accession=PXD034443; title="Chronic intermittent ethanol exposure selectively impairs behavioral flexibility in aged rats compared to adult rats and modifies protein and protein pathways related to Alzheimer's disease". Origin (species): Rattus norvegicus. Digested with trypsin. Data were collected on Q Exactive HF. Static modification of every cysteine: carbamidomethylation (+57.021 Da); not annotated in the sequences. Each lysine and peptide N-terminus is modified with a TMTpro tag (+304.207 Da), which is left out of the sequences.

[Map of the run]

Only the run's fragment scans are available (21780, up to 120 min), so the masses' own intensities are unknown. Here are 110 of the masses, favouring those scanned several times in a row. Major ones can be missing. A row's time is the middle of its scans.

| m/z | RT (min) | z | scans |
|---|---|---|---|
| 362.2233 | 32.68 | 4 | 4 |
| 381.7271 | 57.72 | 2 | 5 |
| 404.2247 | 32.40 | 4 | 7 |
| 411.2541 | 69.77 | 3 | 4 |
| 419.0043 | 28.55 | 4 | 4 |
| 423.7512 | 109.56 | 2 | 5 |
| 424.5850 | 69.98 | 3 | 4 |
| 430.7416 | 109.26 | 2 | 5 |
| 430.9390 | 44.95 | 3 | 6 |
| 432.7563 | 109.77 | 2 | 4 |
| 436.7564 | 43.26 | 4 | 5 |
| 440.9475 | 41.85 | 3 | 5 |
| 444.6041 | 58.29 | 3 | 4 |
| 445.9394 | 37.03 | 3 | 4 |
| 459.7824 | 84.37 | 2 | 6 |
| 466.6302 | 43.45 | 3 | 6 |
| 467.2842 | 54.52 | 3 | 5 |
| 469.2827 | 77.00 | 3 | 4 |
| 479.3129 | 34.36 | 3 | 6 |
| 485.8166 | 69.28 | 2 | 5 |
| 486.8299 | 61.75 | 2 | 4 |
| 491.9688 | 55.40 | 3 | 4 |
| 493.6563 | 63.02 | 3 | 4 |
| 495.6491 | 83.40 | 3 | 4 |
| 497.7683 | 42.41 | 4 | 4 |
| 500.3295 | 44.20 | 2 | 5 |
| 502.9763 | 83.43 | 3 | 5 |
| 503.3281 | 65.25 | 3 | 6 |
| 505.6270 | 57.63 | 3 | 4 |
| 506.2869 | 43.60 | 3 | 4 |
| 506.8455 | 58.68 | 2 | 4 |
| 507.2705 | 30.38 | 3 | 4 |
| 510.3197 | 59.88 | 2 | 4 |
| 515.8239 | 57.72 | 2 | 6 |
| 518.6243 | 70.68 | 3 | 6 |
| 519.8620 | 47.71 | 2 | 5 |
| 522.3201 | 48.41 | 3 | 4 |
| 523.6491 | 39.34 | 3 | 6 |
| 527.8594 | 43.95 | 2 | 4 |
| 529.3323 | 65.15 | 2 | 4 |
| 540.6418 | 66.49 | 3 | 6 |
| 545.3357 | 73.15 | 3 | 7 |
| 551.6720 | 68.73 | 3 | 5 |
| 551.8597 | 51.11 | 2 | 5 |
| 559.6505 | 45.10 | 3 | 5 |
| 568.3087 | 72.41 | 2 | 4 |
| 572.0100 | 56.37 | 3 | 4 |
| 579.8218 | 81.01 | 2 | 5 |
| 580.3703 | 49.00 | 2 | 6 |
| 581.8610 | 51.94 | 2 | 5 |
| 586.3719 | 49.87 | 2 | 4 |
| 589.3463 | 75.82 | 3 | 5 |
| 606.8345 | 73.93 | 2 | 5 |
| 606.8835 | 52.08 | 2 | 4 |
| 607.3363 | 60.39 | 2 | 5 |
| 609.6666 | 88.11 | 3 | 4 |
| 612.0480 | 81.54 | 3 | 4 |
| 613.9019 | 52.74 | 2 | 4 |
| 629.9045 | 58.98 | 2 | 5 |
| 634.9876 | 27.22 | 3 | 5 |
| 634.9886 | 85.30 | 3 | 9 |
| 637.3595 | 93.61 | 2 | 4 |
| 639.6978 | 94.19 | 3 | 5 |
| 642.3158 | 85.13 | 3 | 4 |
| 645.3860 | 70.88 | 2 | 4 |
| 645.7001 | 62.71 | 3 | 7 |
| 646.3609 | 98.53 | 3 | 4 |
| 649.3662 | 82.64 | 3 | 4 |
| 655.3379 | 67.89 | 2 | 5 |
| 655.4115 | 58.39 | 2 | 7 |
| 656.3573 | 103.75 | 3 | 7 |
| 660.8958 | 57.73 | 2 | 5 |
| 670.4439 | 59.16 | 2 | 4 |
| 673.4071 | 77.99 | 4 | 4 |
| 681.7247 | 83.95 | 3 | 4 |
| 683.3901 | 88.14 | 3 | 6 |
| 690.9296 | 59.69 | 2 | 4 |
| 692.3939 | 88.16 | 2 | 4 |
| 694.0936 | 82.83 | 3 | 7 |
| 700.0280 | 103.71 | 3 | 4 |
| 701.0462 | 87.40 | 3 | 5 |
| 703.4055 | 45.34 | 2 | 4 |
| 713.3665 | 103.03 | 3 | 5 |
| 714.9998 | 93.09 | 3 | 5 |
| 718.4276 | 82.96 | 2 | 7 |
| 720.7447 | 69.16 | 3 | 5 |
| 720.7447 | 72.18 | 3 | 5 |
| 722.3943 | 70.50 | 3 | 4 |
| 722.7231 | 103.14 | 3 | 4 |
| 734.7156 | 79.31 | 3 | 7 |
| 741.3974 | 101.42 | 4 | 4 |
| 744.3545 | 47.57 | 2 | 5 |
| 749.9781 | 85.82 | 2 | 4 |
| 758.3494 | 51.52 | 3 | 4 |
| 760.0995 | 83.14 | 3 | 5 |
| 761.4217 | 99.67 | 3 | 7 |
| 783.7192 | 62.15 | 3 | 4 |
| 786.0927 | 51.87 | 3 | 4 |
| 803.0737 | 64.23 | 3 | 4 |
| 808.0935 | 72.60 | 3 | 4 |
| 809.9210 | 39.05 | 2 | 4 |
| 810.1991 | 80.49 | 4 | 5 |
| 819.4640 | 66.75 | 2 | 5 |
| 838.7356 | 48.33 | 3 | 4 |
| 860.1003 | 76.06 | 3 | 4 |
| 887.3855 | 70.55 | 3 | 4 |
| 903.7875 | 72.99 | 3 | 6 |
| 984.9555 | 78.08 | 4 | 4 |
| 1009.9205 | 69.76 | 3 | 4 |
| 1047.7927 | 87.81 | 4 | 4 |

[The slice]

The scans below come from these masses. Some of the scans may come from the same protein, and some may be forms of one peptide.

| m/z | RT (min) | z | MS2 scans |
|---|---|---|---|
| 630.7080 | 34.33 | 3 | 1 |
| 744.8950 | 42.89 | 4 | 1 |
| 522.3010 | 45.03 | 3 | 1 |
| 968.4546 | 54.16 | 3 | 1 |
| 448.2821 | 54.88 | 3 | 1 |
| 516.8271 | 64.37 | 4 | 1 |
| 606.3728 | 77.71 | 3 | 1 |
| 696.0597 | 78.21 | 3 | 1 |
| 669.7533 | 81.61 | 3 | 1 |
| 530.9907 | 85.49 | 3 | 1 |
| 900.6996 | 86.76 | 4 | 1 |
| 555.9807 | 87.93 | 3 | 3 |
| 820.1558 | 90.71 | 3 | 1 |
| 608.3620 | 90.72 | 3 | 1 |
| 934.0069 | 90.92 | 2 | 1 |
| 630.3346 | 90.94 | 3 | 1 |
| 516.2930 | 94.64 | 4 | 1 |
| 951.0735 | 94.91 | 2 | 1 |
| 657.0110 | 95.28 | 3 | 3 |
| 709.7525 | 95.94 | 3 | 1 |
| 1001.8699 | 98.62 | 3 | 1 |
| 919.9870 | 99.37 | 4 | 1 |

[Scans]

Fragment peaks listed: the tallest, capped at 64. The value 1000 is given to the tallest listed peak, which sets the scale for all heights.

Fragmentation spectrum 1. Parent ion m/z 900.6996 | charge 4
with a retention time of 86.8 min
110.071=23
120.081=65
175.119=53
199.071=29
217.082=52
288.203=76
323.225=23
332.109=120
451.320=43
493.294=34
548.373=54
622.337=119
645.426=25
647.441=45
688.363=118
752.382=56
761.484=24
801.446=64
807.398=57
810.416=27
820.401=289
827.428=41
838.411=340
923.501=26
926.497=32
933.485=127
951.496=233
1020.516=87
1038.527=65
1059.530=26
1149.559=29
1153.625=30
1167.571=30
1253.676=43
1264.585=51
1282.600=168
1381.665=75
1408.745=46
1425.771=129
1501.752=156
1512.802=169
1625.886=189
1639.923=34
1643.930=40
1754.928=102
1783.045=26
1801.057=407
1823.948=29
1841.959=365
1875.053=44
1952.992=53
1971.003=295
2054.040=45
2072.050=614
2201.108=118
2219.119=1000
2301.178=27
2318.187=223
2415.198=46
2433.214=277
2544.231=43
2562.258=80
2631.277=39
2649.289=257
ID: STEESLSEDVFTESELSPIREELPSSELR
Estimated confidence: very strong, 99%
Assigned peaks: imm. F = 120.081, y1 = 175.119, internal-ES-H2O = 199.071, internal-ES = 217.082, y2 = 288.203, internal-SED = 332.109, b2 = 493.294, b3 = 622.337, y6 = 688.363, y7 = 801.446, a5 = 810.416, b5-H2O = 820.401, b5 = 838.411, a6 = 923.501, b6-H2O = 933.485, b6 = 951.496, b7-H2O = 1020.516, b7 = 1038.527, y9 = 1059.530, b8-H2O = 1149.559, b8 = 1167.571, b9-H2O = 1264.585, b9 = 1282.600, b10 = 1381.665, y12-NH3 = 1408.745, y12 = 1425.771, y13 = 1512.802, y14 = 1625.886, y15 = 1754.928, y16-H2O = 1823.948, y16 = 1841.959, y17-H2O = 1952.992, y17 = 1971.003, y18-H2O = 2054.040, y18 = 2072.050, y19-H2O = 2201.108, y19 = 2219.119, y20-NH3 = 2301.178, y20 = 2318.187, y21-H2O = 2415.198, y21 = 2433.214, y22-H2O = 2544.231, y22 = 2562.258, y23-H2O = 2631.277, y23 = 2649.289
Further peaks fit a co-eluting peptide: LDMYVLNPVK (2+), giving y1 = 451.320, y3 = 647.441, y4 = 761.484, b4 = 827.428, b5 = 926.497, b7 = 1153.625

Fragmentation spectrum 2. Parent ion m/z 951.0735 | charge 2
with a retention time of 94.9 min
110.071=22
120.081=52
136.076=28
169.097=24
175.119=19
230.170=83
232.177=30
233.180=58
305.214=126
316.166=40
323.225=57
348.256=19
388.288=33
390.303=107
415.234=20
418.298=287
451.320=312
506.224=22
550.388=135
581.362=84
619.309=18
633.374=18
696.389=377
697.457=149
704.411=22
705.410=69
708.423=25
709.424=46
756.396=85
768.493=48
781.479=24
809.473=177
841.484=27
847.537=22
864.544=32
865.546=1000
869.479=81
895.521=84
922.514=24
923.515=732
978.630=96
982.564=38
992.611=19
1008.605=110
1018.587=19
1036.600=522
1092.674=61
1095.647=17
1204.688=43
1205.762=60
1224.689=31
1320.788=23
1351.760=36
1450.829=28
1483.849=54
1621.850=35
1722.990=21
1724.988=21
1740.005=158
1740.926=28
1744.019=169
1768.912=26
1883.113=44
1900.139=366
ID: IYDLNIPAFVK
Estimated confidence: very strong, 99%
Assigned peaks: imm. F = 120.081, imm. Y = 136.076, internal-PA = 169.097, cleaved tag = 305.214, internal-PAF = 316.166, a1 = 390.303, internal-PAFV = 415.234, b1 = 418.298, y1 = 451.320, internal-YDLN = 506.224, y2 = 550.388, b2 = 581.362, b3 = 696.389, y3 = 697.457, y4 = 768.493, a4 = 781.479, b4 = 809.473, y5 = 865.546, a5 = 895.521, b5 = 923.515, y6 = 978.630, a6 = 1008.605, b6-H2O = 1018.587, b6 = 1036.600, y7 = 1092.674, b8 = 1204.688, y8 = 1205.762, y9 = 1320.788, b9 = 1351.760, b10 = 1450.829, y10 = 1483.849

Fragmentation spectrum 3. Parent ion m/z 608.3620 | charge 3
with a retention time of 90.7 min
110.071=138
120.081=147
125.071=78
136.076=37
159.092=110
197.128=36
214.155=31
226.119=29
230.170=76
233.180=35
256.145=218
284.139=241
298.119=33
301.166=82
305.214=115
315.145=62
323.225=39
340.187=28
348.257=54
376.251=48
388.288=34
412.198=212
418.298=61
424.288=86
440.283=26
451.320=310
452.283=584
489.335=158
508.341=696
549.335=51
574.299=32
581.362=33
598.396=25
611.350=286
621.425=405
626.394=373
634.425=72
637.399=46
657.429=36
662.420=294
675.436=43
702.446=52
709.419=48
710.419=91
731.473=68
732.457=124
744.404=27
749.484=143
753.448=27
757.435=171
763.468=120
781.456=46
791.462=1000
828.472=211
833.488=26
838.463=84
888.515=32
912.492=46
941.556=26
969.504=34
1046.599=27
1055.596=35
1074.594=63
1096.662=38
ID: FPLEPWQIGK
Estimated confidence: very strong, 99%
Assigned peaks: imm. F = 120.081, imm. W = 159.092, internal-PW-CO = 256.145, internal-PW = 284.139, cleaved tag = 305.214, internal-WQ = 315.145, internal-PLE = 340.187, internal-PWQ = 412.198, a1 = 424.288, y1 = 451.320, b1 = 452.283, y2 = 508.341, b2 = 549.335, y3 = 621.425, a3 = 634.425, b3 = 662.420, y4-H2O = 731.473, y4-NH3 = 732.457, y4 = 749.484, a4 = 763.468, b4 = 791.462, b5 = 888.515, a6 = 1046.599, b6 = 1074.594

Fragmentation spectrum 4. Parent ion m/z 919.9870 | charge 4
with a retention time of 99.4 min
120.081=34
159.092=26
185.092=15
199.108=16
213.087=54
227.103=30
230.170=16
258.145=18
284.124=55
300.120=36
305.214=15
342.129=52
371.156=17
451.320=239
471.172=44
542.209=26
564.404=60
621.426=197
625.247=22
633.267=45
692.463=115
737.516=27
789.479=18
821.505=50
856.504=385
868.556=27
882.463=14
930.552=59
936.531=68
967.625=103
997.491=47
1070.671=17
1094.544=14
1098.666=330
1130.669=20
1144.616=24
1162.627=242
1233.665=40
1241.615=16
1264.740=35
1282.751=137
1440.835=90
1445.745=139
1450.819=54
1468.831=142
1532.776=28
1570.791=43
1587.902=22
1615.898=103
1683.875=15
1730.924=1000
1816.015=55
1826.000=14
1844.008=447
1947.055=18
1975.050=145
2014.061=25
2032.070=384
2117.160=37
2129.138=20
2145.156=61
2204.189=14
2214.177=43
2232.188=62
ID: KMVMPSWFDLMGLSPDAPEDEAGIK
Estimated confidence: very strong, 99%
Assigned peaks: imm. F = 120.081, imm. W = 159.092, internal-PS = 185.092, internal-PE-CO = 199.108, internal-PD = 213.087, internal-PE = 227.103, internal-GLS = 258.145, internal-PDA = 284.124, internal-SPD = 300.120, cleaved tag = 305.214, internal-PED = 342.129, internal-SPDA = 371.156, y1 = 451.320, internal-PEDE = 471.172, internal-PEDEA = 542.209, y2 = 564.404, y3 = 621.426, internal-PDAPED = 625.247, internal-PSWFD = 633.267, y4 = 692.463, b1 = 737.516, y5 = 821.505, b2 = 868.556, y6 = 936.531, b3 = 967.625, a4 = 1070.671, b4 = 1098.666, y8-H2O = 1144.616, y8 = 1162.627, y9 = 1233.665, y20++ = 1241.615, b6-H2O = 1264.740, b6 = 1282.751, a7 = 1440.835, y11 = 1445.745, b7-H2O = 1450.819, b7 = 1468.831, y12 = 1532.776, a8 = 1587.902, b8 = 1615.898, b9 = 1730.924, a10 = 1816.015, b10-H2O = 1826.000, b10 = 1844.008, a11 = 1947.055, b11 = 1975.050, b12-H2O = 2014.061, b12 = 2032.070, a13 = 2117.160, b13 = 2145.156, a14 = 2204.189, b14-H2O = 2214.177, b14 = 2232.188

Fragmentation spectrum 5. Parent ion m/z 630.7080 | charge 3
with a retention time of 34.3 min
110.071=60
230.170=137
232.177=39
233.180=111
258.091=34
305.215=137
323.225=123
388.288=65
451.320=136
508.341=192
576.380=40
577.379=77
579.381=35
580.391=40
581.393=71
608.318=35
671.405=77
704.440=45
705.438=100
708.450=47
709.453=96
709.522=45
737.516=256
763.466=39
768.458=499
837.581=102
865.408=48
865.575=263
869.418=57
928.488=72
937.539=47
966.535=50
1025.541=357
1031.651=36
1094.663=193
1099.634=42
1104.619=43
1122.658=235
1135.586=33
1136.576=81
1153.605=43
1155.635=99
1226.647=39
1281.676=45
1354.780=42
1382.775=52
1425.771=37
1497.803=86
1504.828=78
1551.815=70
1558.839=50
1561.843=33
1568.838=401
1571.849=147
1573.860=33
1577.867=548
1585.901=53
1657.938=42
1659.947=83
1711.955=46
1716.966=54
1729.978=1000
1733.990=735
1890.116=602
ID: KQPCPYGK
Estimated confidence: very strong, 99%
Assigned peaks: cleaved tag = 305.215, y1 = 451.320, y2 = 508.341, y3 = 671.405, a1 = 709.522, b1 = 737.516, y4 = 768.458, a2 = 837.581, b2 = 865.575, y5 = 928.488, y6 = 1025.541, a4 = 1094.663, b4 = 1122.658, y7-NH3 = 1136.576, y7 = 1153.605, a6 = 1354.780, b6 = 1382.775, precursor = 1890.116

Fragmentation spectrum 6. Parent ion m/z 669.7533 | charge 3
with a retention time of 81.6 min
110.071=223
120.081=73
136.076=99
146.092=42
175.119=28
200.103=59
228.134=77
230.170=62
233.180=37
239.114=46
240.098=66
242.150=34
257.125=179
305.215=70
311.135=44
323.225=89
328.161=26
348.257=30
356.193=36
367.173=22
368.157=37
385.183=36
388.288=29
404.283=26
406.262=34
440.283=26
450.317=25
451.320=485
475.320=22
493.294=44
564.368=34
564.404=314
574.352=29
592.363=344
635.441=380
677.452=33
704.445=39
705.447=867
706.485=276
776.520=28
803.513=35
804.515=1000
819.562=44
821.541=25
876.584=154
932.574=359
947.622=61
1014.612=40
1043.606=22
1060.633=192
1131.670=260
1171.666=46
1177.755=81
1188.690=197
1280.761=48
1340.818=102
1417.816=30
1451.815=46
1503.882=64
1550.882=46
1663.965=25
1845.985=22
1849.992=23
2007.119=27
ID: TSVLVQQAGLAALK
Estimated confidence: very strong, 99%
Assigned peaks: internal-QA = 200.103, internal-VQ = 228.134, internal-AGL = 242.150, internal-QQ = 257.125, cleaved tag = 305.215, internal-QQA = 328.161, internal-VQQ = 356.193, internal-QQAG = 385.183, b1 = 406.262, internal-VLVQ = 440.283, y1 = 451.320, b2 = 493.294, a3 = 564.368, y2 = 564.404, b3-H2O = 574.352, b3 = 592.363, y3 = 635.441, a4 = 677.452, b4 = 705.447, y4 = 706.485, a5 = 776.520, b5 = 804.515, y5 = 819.562, y6 = 876.584, b6 = 932.574, y7 = 947.622, b7-NH3 = 1043.606, b7 = 1060.633, b8 = 1131.670, b9-NH3 = 1171.666, b9 = 1188.690

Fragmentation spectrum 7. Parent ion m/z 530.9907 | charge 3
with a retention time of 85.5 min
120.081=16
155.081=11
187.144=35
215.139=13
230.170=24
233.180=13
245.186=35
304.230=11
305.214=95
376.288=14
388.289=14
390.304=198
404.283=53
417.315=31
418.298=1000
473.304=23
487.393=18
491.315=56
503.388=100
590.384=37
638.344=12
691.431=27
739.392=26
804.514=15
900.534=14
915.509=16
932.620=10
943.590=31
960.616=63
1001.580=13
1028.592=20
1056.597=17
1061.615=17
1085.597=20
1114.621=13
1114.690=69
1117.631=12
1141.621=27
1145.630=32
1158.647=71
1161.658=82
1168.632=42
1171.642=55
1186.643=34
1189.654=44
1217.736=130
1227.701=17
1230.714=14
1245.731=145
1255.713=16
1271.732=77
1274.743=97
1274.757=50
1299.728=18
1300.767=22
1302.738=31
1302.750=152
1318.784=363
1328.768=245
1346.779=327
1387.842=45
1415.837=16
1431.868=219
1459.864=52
ID: VSVTIRPGMTLL
Estimated confidence: very strong, 99%
Assigned peaks: y2 = 245.186, cleaved tag = 305.214, a1 = 376.288, b1 = 404.283, b2-H2O = 473.304, b2 = 491.315, b3 = 590.384, b4 = 691.431, b5 = 804.514, y8 = 900.534, a6 = 932.620, b6-NH3 = 943.590, b6 = 960.616, y9 = 1001.580, b8 = 1114.690, a9 = 1217.736, b9 = 1245.731, a10 = 1318.784, b10-H2O = 1328.768, b10 = 1346.779, a11 = 1431.868, b11 = 1459.864

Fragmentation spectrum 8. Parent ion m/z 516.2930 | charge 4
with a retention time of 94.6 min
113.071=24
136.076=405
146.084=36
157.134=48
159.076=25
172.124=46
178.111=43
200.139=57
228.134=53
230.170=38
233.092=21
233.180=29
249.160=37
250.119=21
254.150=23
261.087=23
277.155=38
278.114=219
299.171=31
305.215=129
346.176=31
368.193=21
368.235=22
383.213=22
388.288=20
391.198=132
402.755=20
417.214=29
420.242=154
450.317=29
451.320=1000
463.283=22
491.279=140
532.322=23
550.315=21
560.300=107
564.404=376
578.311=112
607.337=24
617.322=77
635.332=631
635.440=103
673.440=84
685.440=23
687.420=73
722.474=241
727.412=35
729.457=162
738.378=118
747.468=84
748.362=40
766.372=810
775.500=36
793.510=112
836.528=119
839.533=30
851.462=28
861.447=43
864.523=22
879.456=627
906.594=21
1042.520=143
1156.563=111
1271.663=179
ID: DASGMLYNLASAIK
Estimated confidence: very strong, 99%
Assigned peaks: imm. Y = 136.076, internal-AS = 159.076, internal-NL-CO = 200.139, internal-NL = 228.134, internal-LY-CO = 249.160, internal-YN-CO = 250.119, internal-LY = 277.155, internal-YN = 278.114, internal-NLA = 299.171, cleaved tag = 305.215, internal-LYN = 391.198, b1 = 420.242, y1 = 451.320, a2 = 463.283, b2 = 491.279, a3 = 550.315, b3-H2O = 560.300, y2 = 564.404, b3 = 578.311, a4 = 607.337, b4-H2O = 617.322, b4 = 635.332, y3 = 635.440, y4 = 722.474, a5 = 738.378, b5-H2O = 748.362, b5 = 766.372, y5-H2O = 775.500, y5 = 793.510, a6 = 851.462, b6-H2O = 861.447, b6 = 879.456, y6 = 906.594, b7 = 1042.520, b8 = 1156.563

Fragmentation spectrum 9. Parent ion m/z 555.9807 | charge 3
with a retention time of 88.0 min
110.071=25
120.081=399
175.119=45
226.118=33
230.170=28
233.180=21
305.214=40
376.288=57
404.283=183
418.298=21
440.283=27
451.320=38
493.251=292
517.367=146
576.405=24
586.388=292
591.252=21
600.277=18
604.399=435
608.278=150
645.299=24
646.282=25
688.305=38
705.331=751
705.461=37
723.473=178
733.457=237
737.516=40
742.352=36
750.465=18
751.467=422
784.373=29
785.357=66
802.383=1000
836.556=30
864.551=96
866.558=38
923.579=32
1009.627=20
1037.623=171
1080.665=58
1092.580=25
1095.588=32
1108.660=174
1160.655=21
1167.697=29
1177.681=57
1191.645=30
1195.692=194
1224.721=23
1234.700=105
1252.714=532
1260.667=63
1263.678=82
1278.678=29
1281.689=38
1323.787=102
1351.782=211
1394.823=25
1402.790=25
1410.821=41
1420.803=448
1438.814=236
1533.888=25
ID: VLSFIPPDGNFR
Estimated confidence: very strong, 99%
Assigned peaks: imm. F = 120.081, y1 = 175.119, cleaved tag = 305.214, a1 = 376.288, b1 = 404.283, y4 = 493.251, b2 = 517.367, a3 = 576.405, b3-H2O = 586.388, y5-NH3 = 591.252, b3 = 604.399, y5 = 608.278, y6-NH3 = 688.305, y6 = 705.331, a4 = 723.473, b4-H2O = 733.457, b4 = 751.467, y7-H2O = 784.373, y7-NH3 = 785.357, y7 = 802.383, a5 = 836.556, b5 = 864.551

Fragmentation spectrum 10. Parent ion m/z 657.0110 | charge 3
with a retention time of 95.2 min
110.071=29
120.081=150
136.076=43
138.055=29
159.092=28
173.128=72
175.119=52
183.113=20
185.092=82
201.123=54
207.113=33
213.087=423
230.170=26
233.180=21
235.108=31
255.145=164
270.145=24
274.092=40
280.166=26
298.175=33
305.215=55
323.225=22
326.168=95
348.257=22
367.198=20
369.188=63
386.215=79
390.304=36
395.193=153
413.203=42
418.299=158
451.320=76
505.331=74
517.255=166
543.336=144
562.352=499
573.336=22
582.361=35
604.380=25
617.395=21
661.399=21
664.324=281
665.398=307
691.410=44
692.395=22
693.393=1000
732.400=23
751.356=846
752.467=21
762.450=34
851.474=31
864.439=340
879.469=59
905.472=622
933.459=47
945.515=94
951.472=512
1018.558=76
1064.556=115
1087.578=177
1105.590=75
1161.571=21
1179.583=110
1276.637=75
ID: LSGMPDLSLSFMNPR
Estimated confidence: very strong, 99%
Assigned peaks: imm. F = 120.081, internal-LS-CO = 173.128, y1 = 175.119, internal-LS-H2O = 183.113, internal-PD-CO = 185.092, internal-LS = 201.123, internal-SF-CO = 207.113, internal-PD = 213.087, internal-SF = 235.108, y2-NH3 = 255.145, cleaved tag = 305.215, y3-NH3 = 369.188, y3 = 386.215, a1 = 390.304, internal-PDLS = 413.203, b1 = 418.299, b2 = 505.331, y4 = 517.255, b3 = 562.352, y5 = 664.324, a4 = 665.398, b4 = 693.393, y6 = 751.356, y7 = 864.439, b6 = 905.472, y8-H2O = 933.459, y8 = 951.472, b7 = 1018.558, y9 = 1064.556, b8-H2O = 1087.578, b8 = 1105.590, y10-H2O = 1161.571, y10 = 1179.583, y11 = 1276.637

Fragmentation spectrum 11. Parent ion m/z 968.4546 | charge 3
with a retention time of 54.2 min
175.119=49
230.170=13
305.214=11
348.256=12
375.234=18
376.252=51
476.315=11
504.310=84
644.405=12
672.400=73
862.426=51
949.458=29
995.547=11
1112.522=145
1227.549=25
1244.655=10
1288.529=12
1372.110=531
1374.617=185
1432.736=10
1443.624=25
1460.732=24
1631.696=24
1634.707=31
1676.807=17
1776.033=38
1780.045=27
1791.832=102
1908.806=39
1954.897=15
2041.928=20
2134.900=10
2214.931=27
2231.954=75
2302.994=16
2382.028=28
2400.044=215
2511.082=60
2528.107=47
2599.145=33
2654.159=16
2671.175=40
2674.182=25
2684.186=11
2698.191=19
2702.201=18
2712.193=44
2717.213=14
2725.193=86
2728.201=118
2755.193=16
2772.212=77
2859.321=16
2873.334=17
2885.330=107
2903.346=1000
ID: not identified

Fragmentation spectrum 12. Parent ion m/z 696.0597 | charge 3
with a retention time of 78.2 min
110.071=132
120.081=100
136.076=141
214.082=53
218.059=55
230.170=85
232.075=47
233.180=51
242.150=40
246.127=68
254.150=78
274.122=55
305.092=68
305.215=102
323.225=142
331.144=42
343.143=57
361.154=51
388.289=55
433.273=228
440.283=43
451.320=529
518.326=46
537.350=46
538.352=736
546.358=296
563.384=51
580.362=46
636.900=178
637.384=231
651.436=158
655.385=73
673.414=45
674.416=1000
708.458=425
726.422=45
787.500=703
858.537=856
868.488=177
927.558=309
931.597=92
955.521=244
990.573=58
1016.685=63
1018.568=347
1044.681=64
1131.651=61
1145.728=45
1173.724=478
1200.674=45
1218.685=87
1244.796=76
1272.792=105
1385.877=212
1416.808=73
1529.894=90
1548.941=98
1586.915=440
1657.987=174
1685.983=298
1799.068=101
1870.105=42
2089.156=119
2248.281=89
ID: QIQLACLSCGLSK
Estimated confidence: very strong, 99%
Assigned peaks: internal-CG = 218.059, internal-AC = 232.075, internal-IQ = 242.150, internal-CL-CO = 246.127, internal-CL = 274.122, internal-SCG = 305.092, cleaved tag = 305.215, internal-CGL = 331.144, internal-CLS-H2O = 343.143, internal-CLS = 361.154, b1 = 433.273, y1 = 451.320, y2 = 538.352, b2 = 546.358, y3 = 651.436, b3 = 674.416, y4 = 708.458, b4 = 787.500, b5 = 858.537, y5 = 868.488, y6 = 955.521, a6 = 990.573, b6 = 1018.568, b7 = 1131.651, b8-H2O = 1200.674, b8 = 1218.685

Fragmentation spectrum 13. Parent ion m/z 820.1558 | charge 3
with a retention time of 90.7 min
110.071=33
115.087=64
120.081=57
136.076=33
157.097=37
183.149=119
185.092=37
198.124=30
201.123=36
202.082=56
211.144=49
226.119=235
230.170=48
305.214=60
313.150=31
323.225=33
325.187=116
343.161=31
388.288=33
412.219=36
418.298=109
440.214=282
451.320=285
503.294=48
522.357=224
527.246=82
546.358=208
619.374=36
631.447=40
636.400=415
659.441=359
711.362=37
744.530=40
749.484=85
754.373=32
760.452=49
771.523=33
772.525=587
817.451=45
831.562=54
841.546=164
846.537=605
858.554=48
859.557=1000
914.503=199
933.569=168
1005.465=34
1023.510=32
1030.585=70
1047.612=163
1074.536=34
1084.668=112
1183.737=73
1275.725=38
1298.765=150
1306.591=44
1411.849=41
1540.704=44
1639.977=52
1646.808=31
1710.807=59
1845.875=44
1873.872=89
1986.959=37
ID: LQLLSPQVDINSPINAK
Estimated confidence: very strong, 99%
Assigned peaks: internal-SP-CO = 157.097, internal-PI-CO = 183.149, internal-SP = 185.092, internal-PQ-CO = 198.124, internal-LS = 201.123, internal-NS = 202.082, internal-PI = 211.144, internal-PQ = 226.119, cleaved tag = 305.214, internal-SPQ = 313.150, internal-PQV = 325.187, internal-QVD = 343.161, internal-SPQV = 412.219, b1 = 418.298, internal-PQVD = 440.214, y1 = 451.320, y2 = 522.357, b2 = 546.358, y3-NH3 = 619.374, a3 = 631.447, y3 = 636.400, b3 = 659.441, a4 = 744.530, y4 = 749.484, b4 = 772.525, a5 = 831.562, b5-H2O = 841.546, y5 = 846.537, b5 = 859.557, y6 = 933.569, y7-NH3 = 1030.585, y7 = 1047.612, b7 = 1084.668, b8 = 1183.737, y9 = 1275.725, b9 = 1298.765, b10 = 1411.849

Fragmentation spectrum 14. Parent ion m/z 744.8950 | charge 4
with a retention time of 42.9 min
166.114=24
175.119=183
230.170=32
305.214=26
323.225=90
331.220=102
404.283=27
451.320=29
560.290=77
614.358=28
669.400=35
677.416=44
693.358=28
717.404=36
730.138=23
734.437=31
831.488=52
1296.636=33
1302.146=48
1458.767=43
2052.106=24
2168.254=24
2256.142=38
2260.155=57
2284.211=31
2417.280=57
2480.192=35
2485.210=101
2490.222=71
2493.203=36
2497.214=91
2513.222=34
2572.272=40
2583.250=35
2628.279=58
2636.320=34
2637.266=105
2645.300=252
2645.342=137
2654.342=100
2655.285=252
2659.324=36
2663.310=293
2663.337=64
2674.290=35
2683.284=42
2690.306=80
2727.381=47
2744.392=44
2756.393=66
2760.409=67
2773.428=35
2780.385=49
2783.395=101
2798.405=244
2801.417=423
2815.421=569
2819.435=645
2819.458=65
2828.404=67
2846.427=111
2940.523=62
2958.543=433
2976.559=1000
ID: no peptide assigned

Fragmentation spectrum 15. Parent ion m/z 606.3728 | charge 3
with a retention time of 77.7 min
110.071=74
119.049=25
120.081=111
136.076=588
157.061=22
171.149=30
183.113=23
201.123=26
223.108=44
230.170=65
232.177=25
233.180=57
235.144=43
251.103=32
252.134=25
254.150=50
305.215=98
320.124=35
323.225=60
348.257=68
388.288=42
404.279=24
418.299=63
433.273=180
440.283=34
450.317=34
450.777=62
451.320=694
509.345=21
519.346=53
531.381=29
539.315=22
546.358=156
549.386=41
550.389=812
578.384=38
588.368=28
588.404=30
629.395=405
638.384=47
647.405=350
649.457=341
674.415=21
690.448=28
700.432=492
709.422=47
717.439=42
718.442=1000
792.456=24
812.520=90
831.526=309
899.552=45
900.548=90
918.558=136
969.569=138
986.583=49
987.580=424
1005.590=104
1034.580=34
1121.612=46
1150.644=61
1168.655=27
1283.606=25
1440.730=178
ID: QITALSSYVVK
Estimated confidence: very strong, 99%
Assigned peaks: imm. Y = 136.076, internal-LS-H2O = 183.113, internal-LS = 201.123, internal-SY-CO = 223.108, internal-SY = 251.103, cleaved tag = 305.215, b1 = 433.273, y1 = 451.320, b2 = 546.358, y2 = 550.389, b3-H2O = 629.395, b3 = 647.405, y3 = 649.457, a4 = 690.448, b4-H2O = 700.432, b4 = 718.442, y4 = 812.520, b5 = 831.526, y5 = 899.552, b6-H2O = 900.548, b6 = 918.558, y6 = 986.583, b7-H2O = 987.580, b7 = 1005.590, b8-H2O = 1150.644, b8 = 1168.655

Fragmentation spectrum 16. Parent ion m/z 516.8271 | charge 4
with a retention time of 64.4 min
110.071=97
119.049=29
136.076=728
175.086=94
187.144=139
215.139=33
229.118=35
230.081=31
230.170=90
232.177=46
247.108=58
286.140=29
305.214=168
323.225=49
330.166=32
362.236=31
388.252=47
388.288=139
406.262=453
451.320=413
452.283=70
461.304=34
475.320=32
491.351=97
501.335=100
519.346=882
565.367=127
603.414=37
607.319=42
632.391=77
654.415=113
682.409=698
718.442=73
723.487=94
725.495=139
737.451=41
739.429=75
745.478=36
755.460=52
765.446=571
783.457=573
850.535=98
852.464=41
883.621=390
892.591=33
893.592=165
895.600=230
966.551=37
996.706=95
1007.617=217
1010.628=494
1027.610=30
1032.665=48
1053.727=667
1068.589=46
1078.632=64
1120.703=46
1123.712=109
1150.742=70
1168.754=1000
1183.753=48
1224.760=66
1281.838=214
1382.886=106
ID: TIYTIDGLKK
Estimated confidence: very strong, 99%
Assigned peaks: imm. Y = 136.076, internal-TI-CO = 187.144, internal-TI = 215.139, internal-ID = 229.118, internal-IDG = 286.140, cleaved tag = 305.214, internal-TID = 330.166, b1 = 406.262, y1 = 451.320, a2 = 491.351, b2-H2O = 501.335, b2 = 519.346, internal-GLK = 603.414, a3 = 654.415, b3 = 682.409, internal-DGLK = 718.442, a4 = 755.460, b4-H2O = 765.446, b4 = 783.457, y2 = 883.621, y3 = 996.706, y4 = 1053.727, b7 = 1068.589, y5-H2O = 1150.742, y5 = 1168.754, y6 = 1281.838, y7 = 1382.886

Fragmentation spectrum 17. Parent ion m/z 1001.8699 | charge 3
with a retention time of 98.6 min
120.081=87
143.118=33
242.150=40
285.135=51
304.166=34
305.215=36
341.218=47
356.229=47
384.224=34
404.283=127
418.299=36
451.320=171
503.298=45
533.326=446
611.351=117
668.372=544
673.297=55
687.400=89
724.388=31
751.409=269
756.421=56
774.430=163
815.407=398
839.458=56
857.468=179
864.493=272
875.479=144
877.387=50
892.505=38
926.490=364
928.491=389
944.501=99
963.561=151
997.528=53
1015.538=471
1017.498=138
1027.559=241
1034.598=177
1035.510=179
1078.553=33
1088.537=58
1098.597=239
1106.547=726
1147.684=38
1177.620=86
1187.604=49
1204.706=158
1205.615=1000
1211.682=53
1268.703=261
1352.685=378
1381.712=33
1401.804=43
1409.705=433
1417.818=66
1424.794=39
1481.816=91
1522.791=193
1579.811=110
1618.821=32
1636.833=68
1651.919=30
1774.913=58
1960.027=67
ID: VEPGSTCAVFGLGGVGLAVIM[Oxidation]GCK
Estimated confidence: very strong, 99%
Assigned peaks: imm. F = 120.081, internal-GLA = 242.150, internal-VFG = 304.166, cleaved tag = 305.215, internal-VGLA = 341.218, b1 = 404.283, y1 = 451.320, b2 = 533.326, y2 = 611.351, y3 = 668.372, b4 = 687.400, y4-CH4SO = 751.409, b5-H2O = 756.421, b5 = 774.430, y4 = 815.407, b6-H2O = 857.468, y5-CH4SO = 864.493, b6 = 875.479, y5 = 928.491, y6-CH4SO = 963.561, b7-H2O = 1017.498, y6 = 1027.559, y7-CH4SO = 1034.598, b7 = 1035.510, a8 = 1078.553, b8-H2O = 1088.537, y7 = 1098.597, b8 = 1106.547, y8-CH4SO = 1147.684, a9 = 1177.620, y9-CH4SO = 1204.706, b9 = 1205.615, y8 = 1211.682, y9 = 1268.703, b10 = 1352.685, a11 = 1381.712, b11 = 1409.705, y12-CH4SO = 1417.818, y11 = 1424.794, y12 = 1481.816, b12 = 1522.791, b13 = 1579.811, b14-H2O = 1618.821, b14 = 1636.833, y14 = 1651.919, b16-H2O = 1774.913

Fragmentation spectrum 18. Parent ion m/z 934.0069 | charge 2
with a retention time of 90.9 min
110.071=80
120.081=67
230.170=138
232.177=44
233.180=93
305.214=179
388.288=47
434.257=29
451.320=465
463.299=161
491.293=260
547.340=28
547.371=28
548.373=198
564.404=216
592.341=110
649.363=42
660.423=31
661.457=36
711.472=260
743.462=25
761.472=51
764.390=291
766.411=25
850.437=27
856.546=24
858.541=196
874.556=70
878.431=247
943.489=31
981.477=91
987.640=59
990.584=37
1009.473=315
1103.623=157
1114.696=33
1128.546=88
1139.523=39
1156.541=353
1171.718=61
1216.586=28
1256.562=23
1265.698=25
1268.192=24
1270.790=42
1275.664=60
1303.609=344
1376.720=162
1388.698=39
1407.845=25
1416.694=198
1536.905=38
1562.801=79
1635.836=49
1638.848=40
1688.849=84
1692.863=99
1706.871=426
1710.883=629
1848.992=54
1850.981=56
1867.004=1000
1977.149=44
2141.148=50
ID: WTGDNMFFIK
Estimated confidence: very strong, 99%
Assigned peaks: imm. F = 120.081, cleaved tag = 305.214, y1 = 451.320, a1 = 463.299, b1 = 491.293, y2 = 564.404, b2 = 592.341, b3 = 649.363, y3 = 711.472, b4 = 764.390, a5 = 850.437, y4 = 858.541, b5 = 878.431, a6 = 981.477, b6 = 1009.473, y6 = 1103.623, a7 = 1128.546, b7-NH3 = 1139.523, b7 = 1156.541, y8 = 1275.664, b8 = 1303.609, y9 = 1376.720, a9 = 1388.698, b9 = 1416.694, precursor = 1867.004
Further peaks fit a co-eluting peptide: EILTLLQGVHQGTGFQDIPK (3+), giving b2 = 547.340, y2 = 548.373, b3 = 660.423, y3 = 661.457, b4 = 761.472, b5 = 874.556, b6 = 987.640, b11 = 1536.905

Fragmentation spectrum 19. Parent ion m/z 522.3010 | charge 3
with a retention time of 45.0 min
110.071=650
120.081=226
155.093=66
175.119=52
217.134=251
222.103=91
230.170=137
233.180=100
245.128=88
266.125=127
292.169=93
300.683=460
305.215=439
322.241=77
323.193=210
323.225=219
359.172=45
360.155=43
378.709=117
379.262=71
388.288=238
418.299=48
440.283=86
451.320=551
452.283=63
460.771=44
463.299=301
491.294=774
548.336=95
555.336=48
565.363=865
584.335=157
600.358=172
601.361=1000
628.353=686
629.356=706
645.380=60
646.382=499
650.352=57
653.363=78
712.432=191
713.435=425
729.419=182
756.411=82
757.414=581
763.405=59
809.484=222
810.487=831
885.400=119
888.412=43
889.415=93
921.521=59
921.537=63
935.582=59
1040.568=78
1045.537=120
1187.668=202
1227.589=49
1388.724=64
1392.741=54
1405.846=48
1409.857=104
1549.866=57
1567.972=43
ID: WHQPFNK
Estimated confidence: very strong, 99%
Assigned peaks: imm. H = 110.071, imm. F = 120.081, cleaved tag = 305.215, internal-PFN = 359.172, b3++ = 378.709, y1 = 451.320, a1 = 463.299, b1 = 491.294, y2-NH3 = 548.336, y2 = 565.363, a2 = 600.358, b2 = 628.353, y3 = 712.432, b3 = 756.411, y4 = 809.484

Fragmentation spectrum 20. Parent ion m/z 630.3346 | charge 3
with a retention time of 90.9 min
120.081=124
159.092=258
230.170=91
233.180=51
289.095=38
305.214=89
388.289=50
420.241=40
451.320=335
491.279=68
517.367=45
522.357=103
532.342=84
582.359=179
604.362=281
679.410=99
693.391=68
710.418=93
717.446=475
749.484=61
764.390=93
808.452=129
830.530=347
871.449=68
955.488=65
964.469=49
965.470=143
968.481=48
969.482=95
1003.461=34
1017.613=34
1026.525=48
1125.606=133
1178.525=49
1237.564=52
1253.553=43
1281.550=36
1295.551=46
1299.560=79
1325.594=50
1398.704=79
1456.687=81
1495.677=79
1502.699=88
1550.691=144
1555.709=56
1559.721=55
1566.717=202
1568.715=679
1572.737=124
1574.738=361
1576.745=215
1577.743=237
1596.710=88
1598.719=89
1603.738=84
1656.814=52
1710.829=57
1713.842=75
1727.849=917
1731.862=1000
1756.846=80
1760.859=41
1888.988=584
ID: unknown

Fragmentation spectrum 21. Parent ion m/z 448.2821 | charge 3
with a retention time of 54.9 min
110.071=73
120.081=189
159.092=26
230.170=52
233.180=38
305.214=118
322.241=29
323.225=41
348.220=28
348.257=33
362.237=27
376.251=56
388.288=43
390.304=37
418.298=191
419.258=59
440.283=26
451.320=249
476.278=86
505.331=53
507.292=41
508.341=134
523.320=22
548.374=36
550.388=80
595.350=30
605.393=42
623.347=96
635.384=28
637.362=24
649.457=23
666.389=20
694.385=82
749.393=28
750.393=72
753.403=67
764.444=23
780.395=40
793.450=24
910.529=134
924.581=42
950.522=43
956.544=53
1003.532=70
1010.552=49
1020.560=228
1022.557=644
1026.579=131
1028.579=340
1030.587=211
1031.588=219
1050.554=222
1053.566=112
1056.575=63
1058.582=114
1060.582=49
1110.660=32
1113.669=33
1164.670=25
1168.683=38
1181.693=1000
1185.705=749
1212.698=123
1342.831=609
ID: GNFAVVK
Estimated confidence: strong, 90%
Assigned peaks: imm. F = 120.081, cleaved tag = 305.214, b1 = 362.237, y1 = 451.320, b2 = 476.278, y2 = 550.388, a3 = 595.350, b3 = 623.347, y3 = 649.457, a4 = 666.389, b4 = 694.385, b5 = 793.450, precursor = 1342.831

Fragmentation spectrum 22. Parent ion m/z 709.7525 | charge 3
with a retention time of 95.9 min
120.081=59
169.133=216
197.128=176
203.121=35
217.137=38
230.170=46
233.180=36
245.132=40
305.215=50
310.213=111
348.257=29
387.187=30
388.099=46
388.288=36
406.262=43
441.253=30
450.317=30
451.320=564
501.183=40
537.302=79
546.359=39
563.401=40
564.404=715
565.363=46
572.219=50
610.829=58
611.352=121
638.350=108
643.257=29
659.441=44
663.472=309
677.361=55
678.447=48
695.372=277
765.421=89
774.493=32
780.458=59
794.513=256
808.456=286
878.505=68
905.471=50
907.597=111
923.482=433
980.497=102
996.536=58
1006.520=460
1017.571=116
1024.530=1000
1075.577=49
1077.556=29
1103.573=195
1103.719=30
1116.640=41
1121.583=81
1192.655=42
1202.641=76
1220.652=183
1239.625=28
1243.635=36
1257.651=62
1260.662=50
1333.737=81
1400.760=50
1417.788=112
ID: TMTGLDTPVLMVIK
Estimated confidence: very strong, 99%
Assigned peaks: internal-PV-CO = 169.133, internal-PV = 197.128, internal-LM-CO = 217.137, internal-LM = 245.132, cleaved tag = 305.215, internal-PVL = 310.213, internal-TGLD = 387.187, b1 = 406.262, internal-PVLM = 441.253, y1 = 451.320, b2 = 537.302, y2 = 564.404, b3 = 638.350, y3 = 663.472, b4-H2O = 677.361, b4 = 695.372, a5 = 780.458, y4 = 794.513, b5 = 808.456, b6-H2O = 905.471, y5 = 907.597, b6 = 923.482, a7 = 996.536, b7-H2O = 1006.520, b7 = 1024.530, b8-H2O = 1103.573, y7 = 1103.719, b8 = 1121.583, a9 = 1192.655, b9-H2O = 1202.641, b9 = 1220.652, b10 = 1333.737

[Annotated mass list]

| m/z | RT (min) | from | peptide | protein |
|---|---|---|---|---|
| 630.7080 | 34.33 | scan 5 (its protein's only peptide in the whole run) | KQPCPYGK | Zc3h12c (rests on one peptide) |
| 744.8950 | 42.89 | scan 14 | unassigned | - |
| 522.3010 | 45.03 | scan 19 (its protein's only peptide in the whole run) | WHQPFNK | Serpinb9 (rests on one peptide) |
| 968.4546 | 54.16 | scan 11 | unassigned | - |
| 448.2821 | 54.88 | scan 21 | GNFAVVK | Dclk1 (or a close relative) |
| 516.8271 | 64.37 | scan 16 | TIYTIDGLKK | Dclk1 |
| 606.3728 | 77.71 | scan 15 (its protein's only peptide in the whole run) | QITALSSYVVK | Herc2 (rests on one peptide) |
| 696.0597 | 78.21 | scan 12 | QIQLACLSCGLSK | Plcl1 |
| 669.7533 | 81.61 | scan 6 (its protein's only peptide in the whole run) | TSVLVQQAGLAALK | Cul9 (rests on one peptide) |
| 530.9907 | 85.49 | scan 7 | VSVTIRPGMTLL | Ddt |
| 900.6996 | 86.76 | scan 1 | STEESLSEDVFTESELSPIREELPSSELR | Oxr1 |
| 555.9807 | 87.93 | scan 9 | VLSFIPPDGNFR | Ap3m1 |
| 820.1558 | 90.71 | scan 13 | LQLLSPQVDINSPINAK | Fryl |
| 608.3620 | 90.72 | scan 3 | FPLEPWQIGK | Ddt |
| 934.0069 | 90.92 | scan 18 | WTGDNMFFIK | Oxr1 |
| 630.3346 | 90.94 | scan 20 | unassigned | - |
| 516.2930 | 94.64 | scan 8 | DASGMLYNLASAIK | Dclk1 |
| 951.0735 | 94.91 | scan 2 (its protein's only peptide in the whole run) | IYDLNIPAFVK | Nck2 (rests on one peptide) |
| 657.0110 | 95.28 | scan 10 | LSGMPDLSLSFMNPR | Ap3m1 |
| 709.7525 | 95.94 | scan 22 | TMTGLDTPVLMVIK | Oxr1 |
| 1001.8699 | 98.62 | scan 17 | VEPGSTCAVFGLGGVGLAVIM[Oxidation]GCK | Adh5 |
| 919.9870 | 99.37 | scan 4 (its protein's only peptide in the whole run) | KMVMPSWFDLMGLSPDAPEDEAGIK | Lypla2 (rests on one peptide) |

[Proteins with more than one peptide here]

- Scans 1, 18 and 22: 3 peptides of Oxidation resistance protein 1 (Oxr1, Q4V8B0). These scans cover residues 323-351, 720-733 and 774-783 of its 839 residues.
- Scans 3 and 7: 2 peptides of D-dopachrome decarboxylase (Ddt, P80254). These scans cover residues 38-49 and 101-110 of its 118 residues.
- Scans 8, 16 and 21: 3 peptides of Serine/threonine-protein kinase DCLK1 (Dclk1, A0A8I5ZWQ8). These scans cover residues 107-116, 415-421 and 503-516 of its 756 residues. 1 of the peptides could also come from a close relative.
- Scans 9 and 10: 2 peptides of AP-3 complex subunit mu-1 (Ap3m1, P53676). These scans cover residues 212-226 and 247-258 of its 418 residues.